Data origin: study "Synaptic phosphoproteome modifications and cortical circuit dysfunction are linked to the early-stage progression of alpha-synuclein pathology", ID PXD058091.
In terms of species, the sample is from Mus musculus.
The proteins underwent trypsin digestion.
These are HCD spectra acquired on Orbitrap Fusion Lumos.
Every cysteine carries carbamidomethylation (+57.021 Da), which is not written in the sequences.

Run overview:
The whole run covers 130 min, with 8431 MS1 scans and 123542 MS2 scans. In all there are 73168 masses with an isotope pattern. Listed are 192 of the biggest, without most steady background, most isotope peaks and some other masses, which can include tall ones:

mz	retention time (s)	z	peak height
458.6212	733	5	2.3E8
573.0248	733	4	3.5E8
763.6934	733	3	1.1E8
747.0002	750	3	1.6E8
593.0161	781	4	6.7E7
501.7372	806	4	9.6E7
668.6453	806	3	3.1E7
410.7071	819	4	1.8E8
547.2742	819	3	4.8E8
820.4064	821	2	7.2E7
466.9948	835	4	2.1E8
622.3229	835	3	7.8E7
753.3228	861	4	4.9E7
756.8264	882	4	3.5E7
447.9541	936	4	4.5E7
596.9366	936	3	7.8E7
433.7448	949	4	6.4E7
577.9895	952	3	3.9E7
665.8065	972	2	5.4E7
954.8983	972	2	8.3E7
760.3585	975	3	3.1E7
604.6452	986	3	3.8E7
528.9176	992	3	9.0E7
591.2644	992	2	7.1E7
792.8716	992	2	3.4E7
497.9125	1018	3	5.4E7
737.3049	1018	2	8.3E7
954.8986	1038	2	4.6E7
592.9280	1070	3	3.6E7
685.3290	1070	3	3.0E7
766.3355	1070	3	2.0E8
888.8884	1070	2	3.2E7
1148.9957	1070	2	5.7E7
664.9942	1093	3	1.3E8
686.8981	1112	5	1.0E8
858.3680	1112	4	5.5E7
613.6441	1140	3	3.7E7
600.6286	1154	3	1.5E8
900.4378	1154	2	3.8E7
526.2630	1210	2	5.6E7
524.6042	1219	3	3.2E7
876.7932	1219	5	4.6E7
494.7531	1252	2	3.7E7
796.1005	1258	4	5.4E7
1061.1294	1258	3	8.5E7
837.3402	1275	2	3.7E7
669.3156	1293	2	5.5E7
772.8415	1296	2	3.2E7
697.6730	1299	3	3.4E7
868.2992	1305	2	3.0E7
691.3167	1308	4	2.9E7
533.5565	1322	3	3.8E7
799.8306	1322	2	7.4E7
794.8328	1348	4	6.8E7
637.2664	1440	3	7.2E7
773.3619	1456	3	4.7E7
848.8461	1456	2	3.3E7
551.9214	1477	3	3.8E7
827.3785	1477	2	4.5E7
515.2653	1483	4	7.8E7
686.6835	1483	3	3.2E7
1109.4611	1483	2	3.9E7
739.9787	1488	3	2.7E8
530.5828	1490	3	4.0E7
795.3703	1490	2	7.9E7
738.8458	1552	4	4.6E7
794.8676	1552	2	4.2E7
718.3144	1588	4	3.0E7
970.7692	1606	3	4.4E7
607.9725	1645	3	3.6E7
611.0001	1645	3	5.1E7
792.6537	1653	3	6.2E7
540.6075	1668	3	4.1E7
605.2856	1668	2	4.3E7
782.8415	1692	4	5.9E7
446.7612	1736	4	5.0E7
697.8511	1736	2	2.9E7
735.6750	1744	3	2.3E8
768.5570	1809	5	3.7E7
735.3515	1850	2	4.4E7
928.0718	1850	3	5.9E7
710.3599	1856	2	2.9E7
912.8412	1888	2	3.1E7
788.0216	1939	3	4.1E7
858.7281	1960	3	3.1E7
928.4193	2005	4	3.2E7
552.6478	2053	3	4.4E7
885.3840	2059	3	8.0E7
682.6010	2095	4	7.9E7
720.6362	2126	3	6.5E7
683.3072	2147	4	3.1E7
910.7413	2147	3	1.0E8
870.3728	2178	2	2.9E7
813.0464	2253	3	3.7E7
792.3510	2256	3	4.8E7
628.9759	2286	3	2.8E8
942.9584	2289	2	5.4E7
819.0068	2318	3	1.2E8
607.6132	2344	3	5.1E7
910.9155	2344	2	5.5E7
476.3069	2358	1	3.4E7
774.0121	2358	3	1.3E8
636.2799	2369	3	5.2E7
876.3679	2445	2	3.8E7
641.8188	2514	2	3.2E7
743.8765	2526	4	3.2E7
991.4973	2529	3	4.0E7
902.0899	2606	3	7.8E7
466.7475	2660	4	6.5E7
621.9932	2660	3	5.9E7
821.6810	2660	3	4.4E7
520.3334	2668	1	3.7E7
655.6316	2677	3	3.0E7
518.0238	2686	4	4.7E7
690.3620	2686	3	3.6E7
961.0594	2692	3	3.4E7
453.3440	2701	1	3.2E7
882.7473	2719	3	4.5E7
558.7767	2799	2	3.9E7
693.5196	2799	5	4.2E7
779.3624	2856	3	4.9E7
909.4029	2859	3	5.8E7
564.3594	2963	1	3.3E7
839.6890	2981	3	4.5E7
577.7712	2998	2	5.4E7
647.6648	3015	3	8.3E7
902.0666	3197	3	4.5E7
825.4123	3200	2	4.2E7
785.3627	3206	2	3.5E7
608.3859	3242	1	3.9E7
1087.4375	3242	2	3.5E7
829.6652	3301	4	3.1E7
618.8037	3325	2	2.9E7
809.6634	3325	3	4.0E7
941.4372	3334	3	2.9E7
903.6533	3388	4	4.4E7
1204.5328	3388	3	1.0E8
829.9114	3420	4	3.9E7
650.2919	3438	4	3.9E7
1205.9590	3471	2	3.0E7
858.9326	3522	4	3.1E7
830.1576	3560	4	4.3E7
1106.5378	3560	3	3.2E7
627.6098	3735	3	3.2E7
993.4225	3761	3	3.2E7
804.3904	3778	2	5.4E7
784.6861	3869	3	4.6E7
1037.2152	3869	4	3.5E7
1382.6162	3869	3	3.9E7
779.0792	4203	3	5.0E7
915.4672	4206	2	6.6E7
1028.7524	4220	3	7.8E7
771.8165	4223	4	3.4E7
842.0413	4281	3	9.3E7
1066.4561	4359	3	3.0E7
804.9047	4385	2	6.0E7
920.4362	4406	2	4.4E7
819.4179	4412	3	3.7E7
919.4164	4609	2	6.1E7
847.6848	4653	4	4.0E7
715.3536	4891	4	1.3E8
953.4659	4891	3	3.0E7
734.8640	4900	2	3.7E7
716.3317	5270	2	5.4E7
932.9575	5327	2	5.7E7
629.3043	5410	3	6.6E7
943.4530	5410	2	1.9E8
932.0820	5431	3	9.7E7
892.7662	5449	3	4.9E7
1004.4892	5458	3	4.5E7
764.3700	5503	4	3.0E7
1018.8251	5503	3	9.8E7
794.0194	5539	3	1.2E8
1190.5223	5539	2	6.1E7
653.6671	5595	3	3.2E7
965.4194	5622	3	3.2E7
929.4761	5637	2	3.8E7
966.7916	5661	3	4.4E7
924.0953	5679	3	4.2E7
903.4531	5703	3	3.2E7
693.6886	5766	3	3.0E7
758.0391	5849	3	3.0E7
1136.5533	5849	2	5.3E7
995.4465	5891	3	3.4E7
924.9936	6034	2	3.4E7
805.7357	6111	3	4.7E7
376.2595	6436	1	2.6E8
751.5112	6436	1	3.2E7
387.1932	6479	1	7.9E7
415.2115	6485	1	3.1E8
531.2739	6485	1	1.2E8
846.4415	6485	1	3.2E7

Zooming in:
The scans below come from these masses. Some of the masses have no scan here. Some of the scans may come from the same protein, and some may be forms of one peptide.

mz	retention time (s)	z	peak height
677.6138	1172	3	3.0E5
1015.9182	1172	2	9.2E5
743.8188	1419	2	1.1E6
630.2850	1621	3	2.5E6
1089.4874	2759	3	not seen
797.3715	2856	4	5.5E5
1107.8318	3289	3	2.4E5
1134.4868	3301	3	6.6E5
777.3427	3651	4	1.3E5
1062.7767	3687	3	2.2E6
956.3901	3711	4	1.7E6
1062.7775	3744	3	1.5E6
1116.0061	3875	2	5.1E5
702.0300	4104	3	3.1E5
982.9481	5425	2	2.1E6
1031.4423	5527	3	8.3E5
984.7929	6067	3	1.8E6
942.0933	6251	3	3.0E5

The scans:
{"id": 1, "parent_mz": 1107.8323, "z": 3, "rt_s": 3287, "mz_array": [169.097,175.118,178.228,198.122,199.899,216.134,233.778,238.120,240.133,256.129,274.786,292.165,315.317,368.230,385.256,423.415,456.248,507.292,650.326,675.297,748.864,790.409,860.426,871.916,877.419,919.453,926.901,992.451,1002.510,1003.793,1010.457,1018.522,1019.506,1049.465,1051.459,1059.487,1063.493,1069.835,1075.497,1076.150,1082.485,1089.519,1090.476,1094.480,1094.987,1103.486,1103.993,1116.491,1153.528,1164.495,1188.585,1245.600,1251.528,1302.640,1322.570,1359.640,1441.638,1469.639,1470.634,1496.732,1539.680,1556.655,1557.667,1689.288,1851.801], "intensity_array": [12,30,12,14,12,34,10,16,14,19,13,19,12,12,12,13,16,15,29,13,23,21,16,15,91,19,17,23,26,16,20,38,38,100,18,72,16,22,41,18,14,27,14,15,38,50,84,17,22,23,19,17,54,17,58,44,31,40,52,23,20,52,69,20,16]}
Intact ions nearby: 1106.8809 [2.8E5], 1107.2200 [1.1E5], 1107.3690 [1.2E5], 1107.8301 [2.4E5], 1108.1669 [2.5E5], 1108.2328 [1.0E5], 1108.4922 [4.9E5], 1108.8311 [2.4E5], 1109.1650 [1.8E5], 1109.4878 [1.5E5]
Proposed sequence: SKKYS[+79.9663]DVEVPASVTGHSFASDGDSGTCSPLR
Estimated confidence: 0.90
Next best: S[+79.9663]KKYSDVEVPASVTGHSFASDGDSGTCSPLR (0.10)
Source protein: Alpha-adducin (Add1, Q9QYC0)
Fragment annotation, assuming the first:
internal PA 169.097
y1 175.118
b2-H2O 198.122
b2 216.134
internal PAS-H2O 238.120
internal PAS 256.129
internal KY 292.165
y3-NH3 368.230
y3 385.256
internal PASVT 456.248
b4 507.292
b7-H3PO4 790.409
y8 877.419
b8-H3PO4 919.453
y9 992.451
y20-H2O++ 1010.457
b9-H3PO4 1018.522
y10 1049.465
y22-H2O++ 1094.480
y22-NH3++ 1094.987
y22++ 1103.486
y22++ isotope 1103.993
b9 1116.491
y11 1164.495
y12 1251.528
y13 1322.570
y14 1469.639
y14 isotope 1470.634
y15 1556.655
y15 isotope 1557.667
y18 1851.801

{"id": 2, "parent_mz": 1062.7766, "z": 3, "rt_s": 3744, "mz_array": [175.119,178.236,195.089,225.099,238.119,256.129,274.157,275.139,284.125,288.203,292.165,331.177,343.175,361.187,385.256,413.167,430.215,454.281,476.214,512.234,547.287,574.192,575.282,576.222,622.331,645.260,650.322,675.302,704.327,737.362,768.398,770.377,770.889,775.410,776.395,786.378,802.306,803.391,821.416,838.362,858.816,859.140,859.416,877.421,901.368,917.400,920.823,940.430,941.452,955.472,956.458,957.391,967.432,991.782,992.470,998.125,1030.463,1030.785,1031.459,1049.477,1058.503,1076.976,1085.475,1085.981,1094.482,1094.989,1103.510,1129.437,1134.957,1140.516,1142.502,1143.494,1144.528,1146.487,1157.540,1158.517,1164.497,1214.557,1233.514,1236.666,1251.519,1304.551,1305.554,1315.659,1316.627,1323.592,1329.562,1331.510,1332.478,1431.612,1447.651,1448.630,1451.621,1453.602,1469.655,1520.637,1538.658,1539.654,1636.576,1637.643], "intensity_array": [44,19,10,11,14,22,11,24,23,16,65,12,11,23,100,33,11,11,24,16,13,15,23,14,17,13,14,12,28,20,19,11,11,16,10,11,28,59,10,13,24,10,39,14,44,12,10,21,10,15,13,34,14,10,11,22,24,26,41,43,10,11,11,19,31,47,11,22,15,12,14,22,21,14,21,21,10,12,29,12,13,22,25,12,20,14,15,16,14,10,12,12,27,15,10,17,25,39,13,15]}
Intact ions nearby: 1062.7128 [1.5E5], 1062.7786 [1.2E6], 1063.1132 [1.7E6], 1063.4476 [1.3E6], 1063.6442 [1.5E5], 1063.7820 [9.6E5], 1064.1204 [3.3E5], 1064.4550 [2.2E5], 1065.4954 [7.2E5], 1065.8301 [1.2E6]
Proposed sequence: KYS[+79.9663]DVEVPASVTGHSFASDGDSGTCS[+79.9663]PLR
Estimated confidence: 0.90
Next best: none
Source protein: Alpha-adducin (Add1, Q9QYC0)
Fragment annotation:
y1 175.119
internal GH 195.089
internal HS 225.099
internal PAS-H2O 238.119
internal PAS 256.129
b2-H2O 274.157
b2-NH3 275.139
y2 288.203
b2 292.165
b3-H3PO4 361.187
y3 385.256
y8-H3PO4++ 430.215
y4-H3PO4 454.281
b4-H3PO4 476.214
b4 574.192
b5-H3PO4 575.282
b6-H3PO4 704.327
b15-H3PO4++ 770.377
b6 802.306
b7-H3PO4 803.391
y16-H3PO4++ 838.362
y8-H3PO4 859.416
b7 901.368
y18-H3PO4++ 917.400
y8 957.391
y10-H3PO4 1031.459
b10-H3PO4 1058.503
y22-H3PO4++ 1094.482
y22-H3PO4++ isotope 1094.989
y10 1129.437
y22-NH3++ 1134.957
y22++ 1143.494
y11-H3PO4 1146.487
y12-H3PO4 1233.514
y13-H3PO4 1304.551
y13-H3PO4 isotope 1305.554
b13-H3PO4 1315.659
y12 1331.510
y14-H3PO4 1451.621
y28-H2O++ 1520.637
y15-H3PO4 1538.658
y15-H3PO4 isotope 1539.654

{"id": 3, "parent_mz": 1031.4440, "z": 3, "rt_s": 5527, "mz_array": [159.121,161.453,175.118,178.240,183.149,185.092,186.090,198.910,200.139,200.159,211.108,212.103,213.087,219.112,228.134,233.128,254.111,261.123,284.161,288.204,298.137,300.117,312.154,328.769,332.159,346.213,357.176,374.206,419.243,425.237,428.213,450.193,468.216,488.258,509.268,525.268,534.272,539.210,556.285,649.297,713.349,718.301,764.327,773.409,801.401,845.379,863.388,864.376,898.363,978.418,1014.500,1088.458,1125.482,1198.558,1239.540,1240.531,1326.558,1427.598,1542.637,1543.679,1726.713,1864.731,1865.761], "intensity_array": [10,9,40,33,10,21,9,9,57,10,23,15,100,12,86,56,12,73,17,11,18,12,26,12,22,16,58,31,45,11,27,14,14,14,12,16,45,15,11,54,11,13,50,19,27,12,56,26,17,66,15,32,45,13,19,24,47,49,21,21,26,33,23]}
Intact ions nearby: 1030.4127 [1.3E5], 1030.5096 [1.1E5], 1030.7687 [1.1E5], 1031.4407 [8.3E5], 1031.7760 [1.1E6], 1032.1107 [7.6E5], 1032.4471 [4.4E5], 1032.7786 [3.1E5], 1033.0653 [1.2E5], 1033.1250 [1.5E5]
Proposed sequence: NLEAPYIPDVSS[+79.9663]PSDTSNFDVDDDMLR
Estimated confidence: 0.85
Next best: NLEAPYIPDVS[+79.9663]SPSDTSNFDVDDDMLR (0.10)
Source protein: Serine/threonine-protein kinase MRCK beta (Cdc42bpb, Q7TT50)
Fragment annotation, assuming the first:
y1 175.118
internal PS 185.092
a2 200.139
b2-NH3 211.108
internal PD 213.087
b2 228.134
internal PY-CO 233.128
internal PY 261.123
y2 288.204
internal EAP 298.137
internal PSD 300.117
internal PDV 312.154
internal APY 332.159
b3 357.176
internal PYI 374.206
y3 419.243
internal IPDV 425.237
b4 428.213
b5 525.268
y4 534.272
y5 649.297
y6 764.327
b7 801.401
y7-H2O 845.379
y7 863.388
y16-H3PO4++ 898.363
y8 978.418
y9 1125.482
y10 1239.540
y11 1326.558
y12 1427.598
y13 1542.637
y15 1726.713

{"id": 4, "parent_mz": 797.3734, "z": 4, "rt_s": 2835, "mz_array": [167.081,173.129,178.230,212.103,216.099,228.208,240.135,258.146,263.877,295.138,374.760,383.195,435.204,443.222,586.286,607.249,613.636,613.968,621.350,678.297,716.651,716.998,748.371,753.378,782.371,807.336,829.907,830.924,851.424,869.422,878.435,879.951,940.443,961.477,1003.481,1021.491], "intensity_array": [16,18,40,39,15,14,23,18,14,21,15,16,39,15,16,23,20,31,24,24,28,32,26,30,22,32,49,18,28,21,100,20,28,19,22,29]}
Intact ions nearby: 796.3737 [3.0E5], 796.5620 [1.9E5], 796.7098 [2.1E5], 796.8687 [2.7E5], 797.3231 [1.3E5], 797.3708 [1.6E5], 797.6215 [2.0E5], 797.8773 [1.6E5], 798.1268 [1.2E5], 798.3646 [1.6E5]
Proposed sequence: EKSPPDQSAVPNT[+79.9663]PPSTPVKLEEAGDGCAK
Estimated confidence: 0.75
Next best: EKSPPDQS[+79.9663]AVPNTPPSTPVKLEEAGDGCAK (0.05)
Source protein: a variant or close relative of Alpha-adducin (Add1, Q9QYC0)
Fragment annotation, assuming the first:
internal PN 212.103
internal QS 216.099
b2-H2O 240.135
b2 258.146
internal PPST 383.195
y4 435.204
y6 607.249
y7 678.297
y20+++ 716.651
b7 782.371
y8 807.336
y16++ 829.907
y17-H2O++ 869.422
y17++ 878.435
b9 940.443
b10-H2O 1021.491

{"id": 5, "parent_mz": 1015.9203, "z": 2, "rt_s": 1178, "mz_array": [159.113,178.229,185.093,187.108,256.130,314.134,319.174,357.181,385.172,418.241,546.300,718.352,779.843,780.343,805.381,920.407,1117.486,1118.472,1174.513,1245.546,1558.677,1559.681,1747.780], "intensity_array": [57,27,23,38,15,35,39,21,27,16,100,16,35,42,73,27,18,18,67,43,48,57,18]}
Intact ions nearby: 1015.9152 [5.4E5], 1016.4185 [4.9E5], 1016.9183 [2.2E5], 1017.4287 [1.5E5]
Proposed sequence: SVSTPSEAGS[+79.9663]QDSGDGAVGSR
Estimated confidence: 0.99
Next best: none
Source protein: Cytoplasmic dynein 1 intermediate chain 2 (Dync1i2, O88487)
Fragment annotation:
a2 159.113
internal PS 185.093
b2 187.108
b3-H2O 256.130
internal PSE 314.134
y3 319.174
b4-H2O 357.181
internal PSEA 385.172
y4 418.241
y6 546.300
y8 718.352
y17-H3PO4++ 779.843
y17-H3PO4++ isotope 780.343
y9 805.381
y10 920.407
y12-H3PO4 1117.486
y13-H3PO4 1174.513
y14-H3PO4 1245.546
y17-H3PO4 1558.677
y17-H3PO4 isotope 1559.681

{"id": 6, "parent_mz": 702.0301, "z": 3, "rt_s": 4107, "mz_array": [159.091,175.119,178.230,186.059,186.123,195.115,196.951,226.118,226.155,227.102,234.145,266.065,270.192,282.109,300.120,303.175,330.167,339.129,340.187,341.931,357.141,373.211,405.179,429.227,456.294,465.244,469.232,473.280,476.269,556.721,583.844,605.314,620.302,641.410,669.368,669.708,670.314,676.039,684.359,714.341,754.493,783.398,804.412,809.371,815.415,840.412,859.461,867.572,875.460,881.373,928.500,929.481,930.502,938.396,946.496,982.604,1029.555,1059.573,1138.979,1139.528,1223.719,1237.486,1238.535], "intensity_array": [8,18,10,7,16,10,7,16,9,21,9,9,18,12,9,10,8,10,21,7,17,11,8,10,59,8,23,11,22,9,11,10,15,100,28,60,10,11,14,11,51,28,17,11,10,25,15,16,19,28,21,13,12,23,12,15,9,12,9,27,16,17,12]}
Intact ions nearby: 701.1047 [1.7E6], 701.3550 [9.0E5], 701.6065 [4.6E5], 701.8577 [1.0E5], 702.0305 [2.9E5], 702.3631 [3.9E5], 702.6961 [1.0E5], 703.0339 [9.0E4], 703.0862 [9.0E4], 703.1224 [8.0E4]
Proposed sequence: RLS[+79.9663]CNGLGPSDLLGKPLAR
Estimated confidence: 0.99
Next best: none
Source protein: cGMP-dependent 3',5'-cyclic phosphodiesterase (Pde2a, Q922S4)
Fragment annotation:
y1 175.119
internal GK 186.123
internal KP 226.155
b2 270.192
internal PSD-H2O 282.109
internal PSD 300.120
internal GPSD 357.141
y4 456.294
b9-H3PO4++ 469.232
y11++ 583.844
y6 641.410
precursor-H3PO4+++ 669.368
precursor-H3PO4+++ isotope 669.708
b6-H3PO4 670.314
y7 754.493
b7-H3PO4 783.398
b8-H3PO4 840.412
y8 867.572
b7 881.373
b8 938.396
y9 982.604
b11-H3PO4 1139.528
y12 1223.719
b11 1237.486

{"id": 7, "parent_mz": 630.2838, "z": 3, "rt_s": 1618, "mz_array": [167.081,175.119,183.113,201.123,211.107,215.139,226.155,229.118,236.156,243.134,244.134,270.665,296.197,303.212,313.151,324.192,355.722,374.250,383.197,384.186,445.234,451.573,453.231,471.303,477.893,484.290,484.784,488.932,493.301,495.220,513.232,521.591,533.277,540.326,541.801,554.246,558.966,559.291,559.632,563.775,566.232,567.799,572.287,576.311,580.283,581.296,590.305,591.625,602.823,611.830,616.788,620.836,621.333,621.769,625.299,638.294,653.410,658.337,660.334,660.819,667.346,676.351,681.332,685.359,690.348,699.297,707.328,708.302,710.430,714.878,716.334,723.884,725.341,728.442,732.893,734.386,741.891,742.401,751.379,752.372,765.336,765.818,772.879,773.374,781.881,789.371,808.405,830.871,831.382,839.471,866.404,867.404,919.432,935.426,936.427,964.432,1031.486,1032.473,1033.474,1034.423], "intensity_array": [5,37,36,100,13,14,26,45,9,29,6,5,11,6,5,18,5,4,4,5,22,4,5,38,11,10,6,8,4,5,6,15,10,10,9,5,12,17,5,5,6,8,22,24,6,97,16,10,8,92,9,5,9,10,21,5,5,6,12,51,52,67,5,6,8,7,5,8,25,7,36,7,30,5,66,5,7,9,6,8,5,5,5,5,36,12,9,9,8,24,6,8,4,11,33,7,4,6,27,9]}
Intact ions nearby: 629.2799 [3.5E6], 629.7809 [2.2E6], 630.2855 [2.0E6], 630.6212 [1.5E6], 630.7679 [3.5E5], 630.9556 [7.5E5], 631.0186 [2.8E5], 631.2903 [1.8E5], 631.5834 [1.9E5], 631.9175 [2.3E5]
Proposed sequence: EVIEAS[+79.9663]DKEGLS[+79.9663]PAKR
Estimated confidence: 0.90
Next best: none
Source protein: Serine/threonine-protein kinase PRP4 homolog (Prp4k, Q61136)
Fragment annotation:
y1 175.119
a2 201.123
b2-H2O 211.107
b2 229.118
y4++ 236.156
y5-H3PO4++ 270.665
y2 303.212
b3-H2O 324.192
y7-H3PO4++ 355.722
y3 374.250
b4-H2O 453.231
y4 471.303
y9-H3PO4++ 484.290
y9++ 533.277
y5-H3PO4 540.326
y10-H3PO4++ 541.801
y14+++ 554.246
y11-H3PO4++ 625.299
y5 638.294
y6-H3PO4 653.410
y12-H3PO4++ 660.819
y7-H3PO4 710.430
y13-H3PO4++ 725.341
y6 751.379
y13-NH3++ 765.818
y14-H3PO4++ 781.881
y7 808.405
y14++ 830.871
y8-H3PO4 839.471
y8-H2O 919.432

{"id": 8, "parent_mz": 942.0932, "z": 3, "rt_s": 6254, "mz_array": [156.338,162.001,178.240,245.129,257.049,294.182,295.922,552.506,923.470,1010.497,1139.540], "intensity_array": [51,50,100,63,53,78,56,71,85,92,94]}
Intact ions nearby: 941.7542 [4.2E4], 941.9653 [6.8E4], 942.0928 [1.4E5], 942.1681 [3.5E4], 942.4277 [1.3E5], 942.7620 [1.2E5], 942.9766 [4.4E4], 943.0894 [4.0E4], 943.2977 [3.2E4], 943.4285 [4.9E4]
Proposed sequence: VSMILQS[+79.9663]PAFCEELESMIQEQFK
Estimated confidence: 0.55
Next best: VS[+79.9663]MILQSPAFCEELESMIQEQFK (0.05)
Source protein: Alpha-adducin (Add1, Q9QYC0), if the peptide is right
Fragment annotation, assuming the first:
y2 294.182
y7 923.470
y8 1010.497
y9 1139.540

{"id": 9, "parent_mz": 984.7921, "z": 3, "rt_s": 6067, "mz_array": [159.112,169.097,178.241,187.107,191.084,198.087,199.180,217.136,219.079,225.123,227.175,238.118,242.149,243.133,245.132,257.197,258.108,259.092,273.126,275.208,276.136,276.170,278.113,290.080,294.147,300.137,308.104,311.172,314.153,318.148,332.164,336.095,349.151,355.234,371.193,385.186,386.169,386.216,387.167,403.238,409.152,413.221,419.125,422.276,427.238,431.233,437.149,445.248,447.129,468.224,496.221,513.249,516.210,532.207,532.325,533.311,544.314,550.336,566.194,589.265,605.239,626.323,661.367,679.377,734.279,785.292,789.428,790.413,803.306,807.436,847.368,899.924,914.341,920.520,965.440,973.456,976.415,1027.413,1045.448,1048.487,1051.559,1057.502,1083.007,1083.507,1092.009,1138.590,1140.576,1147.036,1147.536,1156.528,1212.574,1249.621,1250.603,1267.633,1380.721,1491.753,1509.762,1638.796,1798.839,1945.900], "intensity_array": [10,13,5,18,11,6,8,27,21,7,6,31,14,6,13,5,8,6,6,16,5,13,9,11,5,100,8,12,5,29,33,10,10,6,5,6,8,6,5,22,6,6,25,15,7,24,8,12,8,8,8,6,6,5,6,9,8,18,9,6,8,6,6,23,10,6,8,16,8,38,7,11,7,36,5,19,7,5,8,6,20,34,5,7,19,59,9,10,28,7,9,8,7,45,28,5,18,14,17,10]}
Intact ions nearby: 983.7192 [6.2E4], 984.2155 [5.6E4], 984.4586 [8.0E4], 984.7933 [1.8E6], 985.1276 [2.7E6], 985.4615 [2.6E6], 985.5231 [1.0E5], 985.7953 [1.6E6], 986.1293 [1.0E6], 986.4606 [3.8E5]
Proposed sequence: VSMILQS[+79.9663]PAFCEELESMIQEQFKK
Estimated confidence: 0.99
Next best: none
Source protein: Alpha-adducin (Add1, Q9QYC0)
Fragment annotation:
a2 159.112
b2-H2O 169.097
b2 187.107
internal SM-CO 191.084
internal IL-CO 199.180
internal MI-CO 217.136
internal SM 219.079
internal EL-H2O 225.123
internal IL 227.175
internal LQ 242.149
internal EL 243.133
internal MI 245.132
y2-H2O 257.197
internal QE 258.108
internal EE 259.092
y2 275.208
internal QF 276.136
internal FK 276.170
internal CE 290.080
b3-H2O 300.137
internal FC 308.104
internal SMI-H2O 314.153
b3 318.148
internal SMI 332.164
internal S[+79.9663]PA 336.095
internal ILQ 355.234
internal IQE 371.193
internal QEQ 386.169
a4 403.238
internal LQS[+79.9663] 409.152
b4-H2O 413.221
internal CEE 419.125
y3 422.276
b4 431.233
internal FCE 437.149
internal SMIL 445.248
internal CEEL 532.207
y4-H2O 532.325
y4-NH3 533.311
b5 544.314
y4 550.336
internal FCEE 566.194
internal PAFCE 605.239
y5-H2O 661.367
y5 679.377
internal PAFCEE 734.279
y6-H2O 789.428
y6-NH3 790.413
y6 807.436
y14++ 899.924
y7 920.520
y15++ 973.456
y17-H2O++ 1048.487
y8 1051.559
y17++ 1057.502
y18-H3PO4++ 1092.009
y9 1138.590
y20-H3PO4++ 1212.574
y10-H2O 1249.621
y10-NH3 1250.603
y10 1267.633
y11 1380.721
y12-H2O 1491.753
y12 1509.762
y13 1638.796
y14 1798.839
y15 1945.900

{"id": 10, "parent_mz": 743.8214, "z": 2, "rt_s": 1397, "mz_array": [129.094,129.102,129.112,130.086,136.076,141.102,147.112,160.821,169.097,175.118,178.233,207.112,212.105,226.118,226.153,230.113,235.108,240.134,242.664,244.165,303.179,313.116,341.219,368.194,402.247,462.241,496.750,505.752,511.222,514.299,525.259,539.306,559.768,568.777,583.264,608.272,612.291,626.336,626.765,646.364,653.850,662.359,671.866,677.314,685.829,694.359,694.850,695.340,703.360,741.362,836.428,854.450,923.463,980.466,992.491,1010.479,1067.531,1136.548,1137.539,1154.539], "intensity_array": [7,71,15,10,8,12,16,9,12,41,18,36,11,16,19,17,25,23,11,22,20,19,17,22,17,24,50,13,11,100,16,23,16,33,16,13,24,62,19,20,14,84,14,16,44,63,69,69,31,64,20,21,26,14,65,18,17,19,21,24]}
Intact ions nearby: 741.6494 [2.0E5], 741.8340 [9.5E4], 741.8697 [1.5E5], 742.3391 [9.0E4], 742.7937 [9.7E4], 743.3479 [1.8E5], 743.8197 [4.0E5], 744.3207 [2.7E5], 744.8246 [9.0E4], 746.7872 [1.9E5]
Proposed sequence: FSSGSS[+79.9663]IDSHVQR
Estimated confidence: 0.98
Next best: none
Source protein: Small G protein signaling modulator 2 (Sgsm2, Q80U12)
Fragment annotation:
R immonium 129.112
y1 175.118
a2 207.112
b2 235.108
y2 303.179
y3 402.247
y8-H3PO4++ 462.241
y9-H3PO4++ 505.752
y8++ 511.222
y4 539.306
y10++ 583.264
y5 626.336
y11++ 626.765
y6 741.362
y7-H2O 836.428
y7 854.450
y8-H3PO4 923.463
y10-H3PO4 1067.531
y11-H3PO4 1154.539

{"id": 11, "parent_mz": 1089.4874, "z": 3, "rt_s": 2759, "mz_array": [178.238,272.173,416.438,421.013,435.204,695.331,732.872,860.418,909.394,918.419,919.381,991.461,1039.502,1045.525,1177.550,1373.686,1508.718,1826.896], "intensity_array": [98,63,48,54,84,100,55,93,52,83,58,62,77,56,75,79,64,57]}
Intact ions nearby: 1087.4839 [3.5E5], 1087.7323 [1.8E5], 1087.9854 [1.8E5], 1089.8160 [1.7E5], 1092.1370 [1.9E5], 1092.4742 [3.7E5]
Proposed sequence: EKSPPDQSAVPNT[+79.9663]PPST[+79.9663]PVKLEEAGDGCAK
Estimated confidence: 0.40
Next best: EKSPPDQSAVPNT[+79.9663]PPS[+79.9663]TPVKLEEAGDGCAK (0.15)
Source protein: a variant or close relative of Alpha-adducin (Add1, Q9QYC0), if the peptide is right
Fragment annotation, assuming the first:
y4 435.204
y17-H2O++ 909.394
y17++ 918.419
b10 1039.502
y11 1177.550
y13 1373.686

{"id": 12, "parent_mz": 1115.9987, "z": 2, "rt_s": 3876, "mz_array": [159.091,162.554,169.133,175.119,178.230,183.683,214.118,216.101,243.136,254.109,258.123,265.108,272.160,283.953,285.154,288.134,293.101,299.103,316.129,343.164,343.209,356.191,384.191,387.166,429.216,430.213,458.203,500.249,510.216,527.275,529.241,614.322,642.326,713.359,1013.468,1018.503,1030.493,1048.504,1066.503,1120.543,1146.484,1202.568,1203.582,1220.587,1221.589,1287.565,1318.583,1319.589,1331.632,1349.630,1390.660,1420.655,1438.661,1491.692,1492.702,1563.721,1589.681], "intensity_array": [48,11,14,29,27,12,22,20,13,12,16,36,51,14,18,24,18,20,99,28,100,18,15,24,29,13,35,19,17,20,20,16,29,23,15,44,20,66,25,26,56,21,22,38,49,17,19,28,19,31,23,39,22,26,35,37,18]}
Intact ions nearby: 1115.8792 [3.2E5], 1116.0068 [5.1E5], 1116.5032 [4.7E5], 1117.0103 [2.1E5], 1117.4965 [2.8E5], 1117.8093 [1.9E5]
Proposed sequence: WEIAAAAAETAPTSTYSS[+79.9663]PAR
Estimated confidence: 0.80
Next best: none
Source protein: a variant or close relative of Heat shock 70 kDa protein 12A (Hspa12a, Q8K0U4), if the peptide is right
Fragment annotation:
W immonium 159.091
y1 175.119
internal AAA 214.118
internal EI 243.136
internal AAAA 285.154
a2 288.134
b2 316.129
internal AAAE 343.164
y3 343.209
b3 429.216
b4 500.249
y4 510.216
b6 642.326
b7 713.359
y10-H3PO4 1048.504
y10 1146.484
y12-H3PO4 1220.587
y12-H3PO4 isotope 1221.589
y12 1318.583
y12 isotope 1319.589
y13-H3PO4 1349.630
y14-H3PO4 1420.655
y15-H3PO4 1491.692
y15-H3PO4 isotope 1492.702
y15 1589.681

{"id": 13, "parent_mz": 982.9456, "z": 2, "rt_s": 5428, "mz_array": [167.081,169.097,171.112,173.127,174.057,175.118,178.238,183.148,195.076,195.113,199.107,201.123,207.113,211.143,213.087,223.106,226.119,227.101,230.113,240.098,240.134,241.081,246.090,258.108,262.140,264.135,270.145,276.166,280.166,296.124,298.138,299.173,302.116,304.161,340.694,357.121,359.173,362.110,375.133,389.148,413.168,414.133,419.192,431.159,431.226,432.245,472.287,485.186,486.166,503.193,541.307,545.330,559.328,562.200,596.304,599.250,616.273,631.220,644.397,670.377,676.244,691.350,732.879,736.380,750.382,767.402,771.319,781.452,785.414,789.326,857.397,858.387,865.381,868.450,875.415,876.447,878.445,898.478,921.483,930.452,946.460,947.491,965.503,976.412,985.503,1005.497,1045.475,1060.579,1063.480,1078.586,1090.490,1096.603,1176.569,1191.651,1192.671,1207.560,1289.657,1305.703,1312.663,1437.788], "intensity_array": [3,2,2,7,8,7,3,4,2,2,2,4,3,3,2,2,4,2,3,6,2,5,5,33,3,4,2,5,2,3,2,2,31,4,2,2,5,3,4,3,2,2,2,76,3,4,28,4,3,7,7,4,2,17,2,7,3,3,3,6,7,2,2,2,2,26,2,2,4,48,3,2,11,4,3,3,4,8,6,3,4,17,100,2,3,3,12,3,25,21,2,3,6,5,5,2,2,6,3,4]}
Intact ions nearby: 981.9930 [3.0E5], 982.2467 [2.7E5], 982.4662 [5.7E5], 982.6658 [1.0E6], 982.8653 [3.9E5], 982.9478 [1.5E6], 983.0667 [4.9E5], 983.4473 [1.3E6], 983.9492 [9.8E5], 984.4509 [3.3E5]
Proposed sequence: [+42.0106]-MQEMNLLPTPES[+79.9663]PVTR
Estimated confidence: 0.98
Next best: none
Source protein: 26S proteasome regulatory subunit 6A (Psmc3, O88685)
Fragment annotation:
internal PT-CO 171.112
internal VT-CO 173.127
b1 174.057
y1 175.118
internal LP-CO 183.148
internal PT 199.107
internal VT 201.123
internal LP 211.143
internal PE 227.101
internal QE-CO 230.113
internal QE-H2O 240.098
internal MN 246.090
internal QE 258.108
y2 276.166
b2 302.116
internal EMN-H2O 357.121
internal MNL 359.173
internal EMN 375.133
internal QEM 389.148
b3-NH3 414.133
b3 431.159
y4 472.287
internal QEMN 503.193
y5-H3PO4 541.307
b4 562.200
b5 676.244
y7-H3PO4 767.402
b6-H2O 771.319
b6 789.326
y7 865.381
y8-H3PO4 868.450
y9-H3PO4 965.503
y9-H2O 1045.475
y9 1063.480
y10-H3PO4 1078.586
y10 1176.569
y11 1289.657
y12-H3PO4 1305.703

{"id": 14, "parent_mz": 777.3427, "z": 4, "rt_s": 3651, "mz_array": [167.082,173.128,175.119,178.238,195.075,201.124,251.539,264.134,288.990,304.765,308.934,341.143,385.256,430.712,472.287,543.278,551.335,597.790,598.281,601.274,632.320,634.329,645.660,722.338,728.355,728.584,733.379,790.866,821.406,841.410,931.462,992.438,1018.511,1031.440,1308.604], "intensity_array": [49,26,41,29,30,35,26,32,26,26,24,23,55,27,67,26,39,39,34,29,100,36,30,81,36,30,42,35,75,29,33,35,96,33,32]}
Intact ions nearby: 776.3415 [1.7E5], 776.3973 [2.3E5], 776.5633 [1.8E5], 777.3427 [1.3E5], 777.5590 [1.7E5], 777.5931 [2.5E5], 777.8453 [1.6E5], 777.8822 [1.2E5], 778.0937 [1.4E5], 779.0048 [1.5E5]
Proposed sequence: KYSDVEVPAS[+79.9663]VTGHSFASDGDSGTCSPLR
Estimated confidence: 0.40
Next best: KYSDVEVPASVTGHSFAS[+79.9663]DGDSGTCSPLR (0.20); KYSDVEVPASVTGHS[+79.9663]FASDGDSGTCSPLR (0.15); KYSDVEVPASVT[+79.9663]GHSFASDGDSGTCSPLR (0.10)
Source protein: Alpha-adducin (Add1, Q9QYC0), if the peptide is right
Fragment annotation, assuming the first:
y1 175.119
y3 385.256
y4 472.287
y5 632.320
b6 722.338
b7 821.406
y9 992.438

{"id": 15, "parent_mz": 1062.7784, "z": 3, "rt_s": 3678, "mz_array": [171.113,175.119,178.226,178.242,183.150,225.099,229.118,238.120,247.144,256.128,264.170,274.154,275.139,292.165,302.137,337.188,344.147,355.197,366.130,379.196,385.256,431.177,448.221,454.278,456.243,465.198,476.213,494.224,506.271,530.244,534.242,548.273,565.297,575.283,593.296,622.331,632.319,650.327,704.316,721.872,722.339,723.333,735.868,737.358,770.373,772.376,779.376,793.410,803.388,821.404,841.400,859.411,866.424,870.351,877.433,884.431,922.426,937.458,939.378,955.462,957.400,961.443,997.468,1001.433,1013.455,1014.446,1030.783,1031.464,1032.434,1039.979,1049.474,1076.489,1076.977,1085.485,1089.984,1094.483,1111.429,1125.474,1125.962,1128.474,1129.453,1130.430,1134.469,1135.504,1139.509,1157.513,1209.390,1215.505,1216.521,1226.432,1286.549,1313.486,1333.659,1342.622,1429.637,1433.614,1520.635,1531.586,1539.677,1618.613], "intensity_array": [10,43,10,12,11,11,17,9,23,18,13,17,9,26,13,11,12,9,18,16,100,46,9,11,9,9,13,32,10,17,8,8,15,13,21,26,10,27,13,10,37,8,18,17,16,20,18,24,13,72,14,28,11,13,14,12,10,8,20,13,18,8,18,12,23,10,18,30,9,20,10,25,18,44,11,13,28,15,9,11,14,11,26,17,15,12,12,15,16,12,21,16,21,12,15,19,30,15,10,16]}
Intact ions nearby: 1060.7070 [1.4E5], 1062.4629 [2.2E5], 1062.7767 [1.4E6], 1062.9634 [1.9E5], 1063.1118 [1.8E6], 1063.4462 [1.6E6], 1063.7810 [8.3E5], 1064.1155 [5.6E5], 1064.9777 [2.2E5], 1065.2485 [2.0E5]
Proposed sequence: KYSDVEVPASVTGHSFAS[+79.9663]DGDSGTCS[+79.9663]PLR
Estimated confidence: 0.50
Next best: KYSDVEVPASVTGHSFASDGDS[+79.9663]GTCS[+79.9663]PLR (0.40)
Source protein: Alpha-adducin (Add1, Q9QYC0)
Fragment annotation, assuming the first:
y1 175.119
internal HS 225.099
internal VE 229.118
internal PAS-H2O 238.120
internal PAS 256.128
a2 264.170
b2-H2O 274.154
b2-NH3 275.139
b2 292.165
internal SDV 302.137
internal DVE 344.147
internal VPAS 355.197
internal YSD 366.130
b3 379.196
y3 385.256
internal SDVE 431.177
y4-H3PO4 454.278
internal PASVT 456.243
internal YSDV 465.198
b4-H2O 476.213
b4 494.224
b10-NH3++ 530.244
y4-H2O 534.242
a5 565.297
b5-H2O 575.283
b5 593.296
b6-H2O 704.316
b6 722.339
b14++ 735.868
b15-H2O++ 770.373
y7-H3PO4 772.376
b15++ 779.376
a7 793.410
b7-H2O 803.388
b7 821.404
y8-H3PO4 859.411
y7 870.351
y8-H2O 939.378
y8 957.400
y10-H3PO4 1031.464
y10-H2O 1111.429
y10 1129.453
y22-H3PO4++ 1134.469
y11-H2O 1226.432
y12-H3PO4 1313.486
b13 1333.659
y28-H2O++ 1520.635
y14-H3PO4 1531.586
y15-H3PO4 1618.613

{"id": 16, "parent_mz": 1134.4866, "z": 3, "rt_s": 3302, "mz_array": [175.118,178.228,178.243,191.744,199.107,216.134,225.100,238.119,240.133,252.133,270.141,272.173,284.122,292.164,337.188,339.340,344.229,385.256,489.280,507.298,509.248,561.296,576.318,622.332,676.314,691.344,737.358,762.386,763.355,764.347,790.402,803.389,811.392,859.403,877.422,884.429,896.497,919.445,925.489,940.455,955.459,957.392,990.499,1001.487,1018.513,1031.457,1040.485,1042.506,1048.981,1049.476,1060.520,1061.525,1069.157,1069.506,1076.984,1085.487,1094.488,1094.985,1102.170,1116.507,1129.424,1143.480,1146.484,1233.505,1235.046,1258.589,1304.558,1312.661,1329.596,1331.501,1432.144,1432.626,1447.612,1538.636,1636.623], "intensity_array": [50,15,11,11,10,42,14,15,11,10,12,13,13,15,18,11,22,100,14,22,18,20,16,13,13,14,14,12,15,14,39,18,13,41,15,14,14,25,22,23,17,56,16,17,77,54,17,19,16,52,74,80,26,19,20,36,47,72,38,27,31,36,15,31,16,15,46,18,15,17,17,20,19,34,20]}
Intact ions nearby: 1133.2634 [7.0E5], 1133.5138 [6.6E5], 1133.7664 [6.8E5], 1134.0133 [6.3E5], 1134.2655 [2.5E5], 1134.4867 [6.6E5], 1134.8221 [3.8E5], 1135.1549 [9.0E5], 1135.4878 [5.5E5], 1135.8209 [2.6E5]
Compared with scan 1, this peptide measures about 79.96 Da heavier. The peaks in common include scan 1's b2, b4, b9, y1 and y3. Moved by the same mass, divided by the ion's charge: that scan's y8 to 957.392, y10 to 1129.424, y12 to 1331.501, y15 to 1636.623, y22++ to 1143.480.
Proposed sequence: SKKYS[+79.9663]DVEVPASVTGHSFASDGDSGTCS[+79.9663]PLR
Estimated confidence: 0.80
Next best: SKKYS[+79.9663]DVEVPASVTGHSFASDGDSGT[+79.9663]CSPLR (0.10); SKKYS[+79.9663]DVEVPASVTGHSFASDGDS[+79.9663]GTCSPLR (0.05)
Source protein: Alpha-adducin (Add1, Q9QYC0)
Fragment annotation, assuming the first:
y1 175.118
b2-NH3 199.107
b2 216.134
internal HS 225.100
internal KY 292.164
b3 344.229
y3 385.256
b4-H2O 489.280
b4 507.298
b5-H3PO4 576.318
b6-H3PO4 691.344
b7-H3PO4 790.402
y8-H3PO4 859.403
b8-H3PO4 919.445
y8 957.392
b9-H3PO4 1018.513
y10-H3PO4 1031.457
y22-H3PO4++ 1094.488
y22-H3PO4++ isotope 1094.985
b9 1116.507
y10 1129.424
y22++ 1143.480
y11-H3PO4 1146.484
y12-H3PO4 1233.505
y13-H3PO4 1304.558
y12 1331.501
y15-H3PO4 1538.636
y15 1636.623

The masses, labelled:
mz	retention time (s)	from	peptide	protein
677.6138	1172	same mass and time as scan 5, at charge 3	SVSTPSEAGS[+79.9663]QDSGDGAVGSR	Dync1i2
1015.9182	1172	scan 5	SVSTPSEAGS[+79.9663]QDSGDGAVGSR	Dync1i2
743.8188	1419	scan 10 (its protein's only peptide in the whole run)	FSSGSS[+79.9663]IDSHVQR	Sgsm2 (rests on one peptide)
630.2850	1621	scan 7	EVIEAS[+79.9663]DKEGLS[+79.9663]PAKR	Prp4k
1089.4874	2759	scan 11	EKSPPDQSAVPNT[+79.9663]PPST[+79.9663]PVKLEEAGDGCAK (only a guess)	a variant or close relative of Add1, if the peptide is right
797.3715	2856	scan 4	EKSPPDQSAVPNT[+79.9663]PPSTPVKLEEAGDGCAK (site uncertain)	a variant or close relative of Add1
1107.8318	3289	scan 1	SKKYS[+79.9663]DVEVPASVTGHSFASDGDSGTCSPLR (site uncertain)	Add1
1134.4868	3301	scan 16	SKKYS[+79.9663]DVEVPASVTGHSFASDGDSGTCS[+79.9663]PLR (site uncertain)	Add1
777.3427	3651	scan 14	KYSDVEVPAS[+79.9663]VTGHSFASDGDSGTCSPLR (only a guess)	Add1, if the peptide is right
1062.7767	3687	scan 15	KYSDVEVPASVTGHSFAS[+79.9663]DGDSGTCS[+79.9663]PLR (site uncertain)	Add1
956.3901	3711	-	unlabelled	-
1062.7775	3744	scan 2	KYS[+79.9663]DVEVPASVTGHSFASDGDSGTCS[+79.9663]PLR	Add1
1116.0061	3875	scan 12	WEIAAAAAETAPTSTYSS[+79.9663]PAR (uncertain)	a variant or close relative of Hspa12a, if the peptide is right
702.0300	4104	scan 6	RLS[+79.9663]CNGLGPSDLLGKPLAR	Pde2a
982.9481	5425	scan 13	[+42.0106]-MQEMNLLPTPES[+79.9663]PVTR	Psmc3
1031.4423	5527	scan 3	NLEAPYIPDVSS[+79.9663]PSDTSNFDVDDDMLR (site uncertain)	Cdc42bpb
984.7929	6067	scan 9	VSMILQS[+79.9663]PAFCEELESMIQEQFKK	Add1
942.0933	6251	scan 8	VSMILQS[+79.9663]PAFCEELESMIQEQFK (uncertain)	Add1, if the peptide is right

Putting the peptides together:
- Scans 1, 2, 4, 9, 15 and 16: 4 peptides of Alpha-adducin (Add1, Q9QYC0) or of its close relatives. Scans 8, 11 and 14 may belong here too.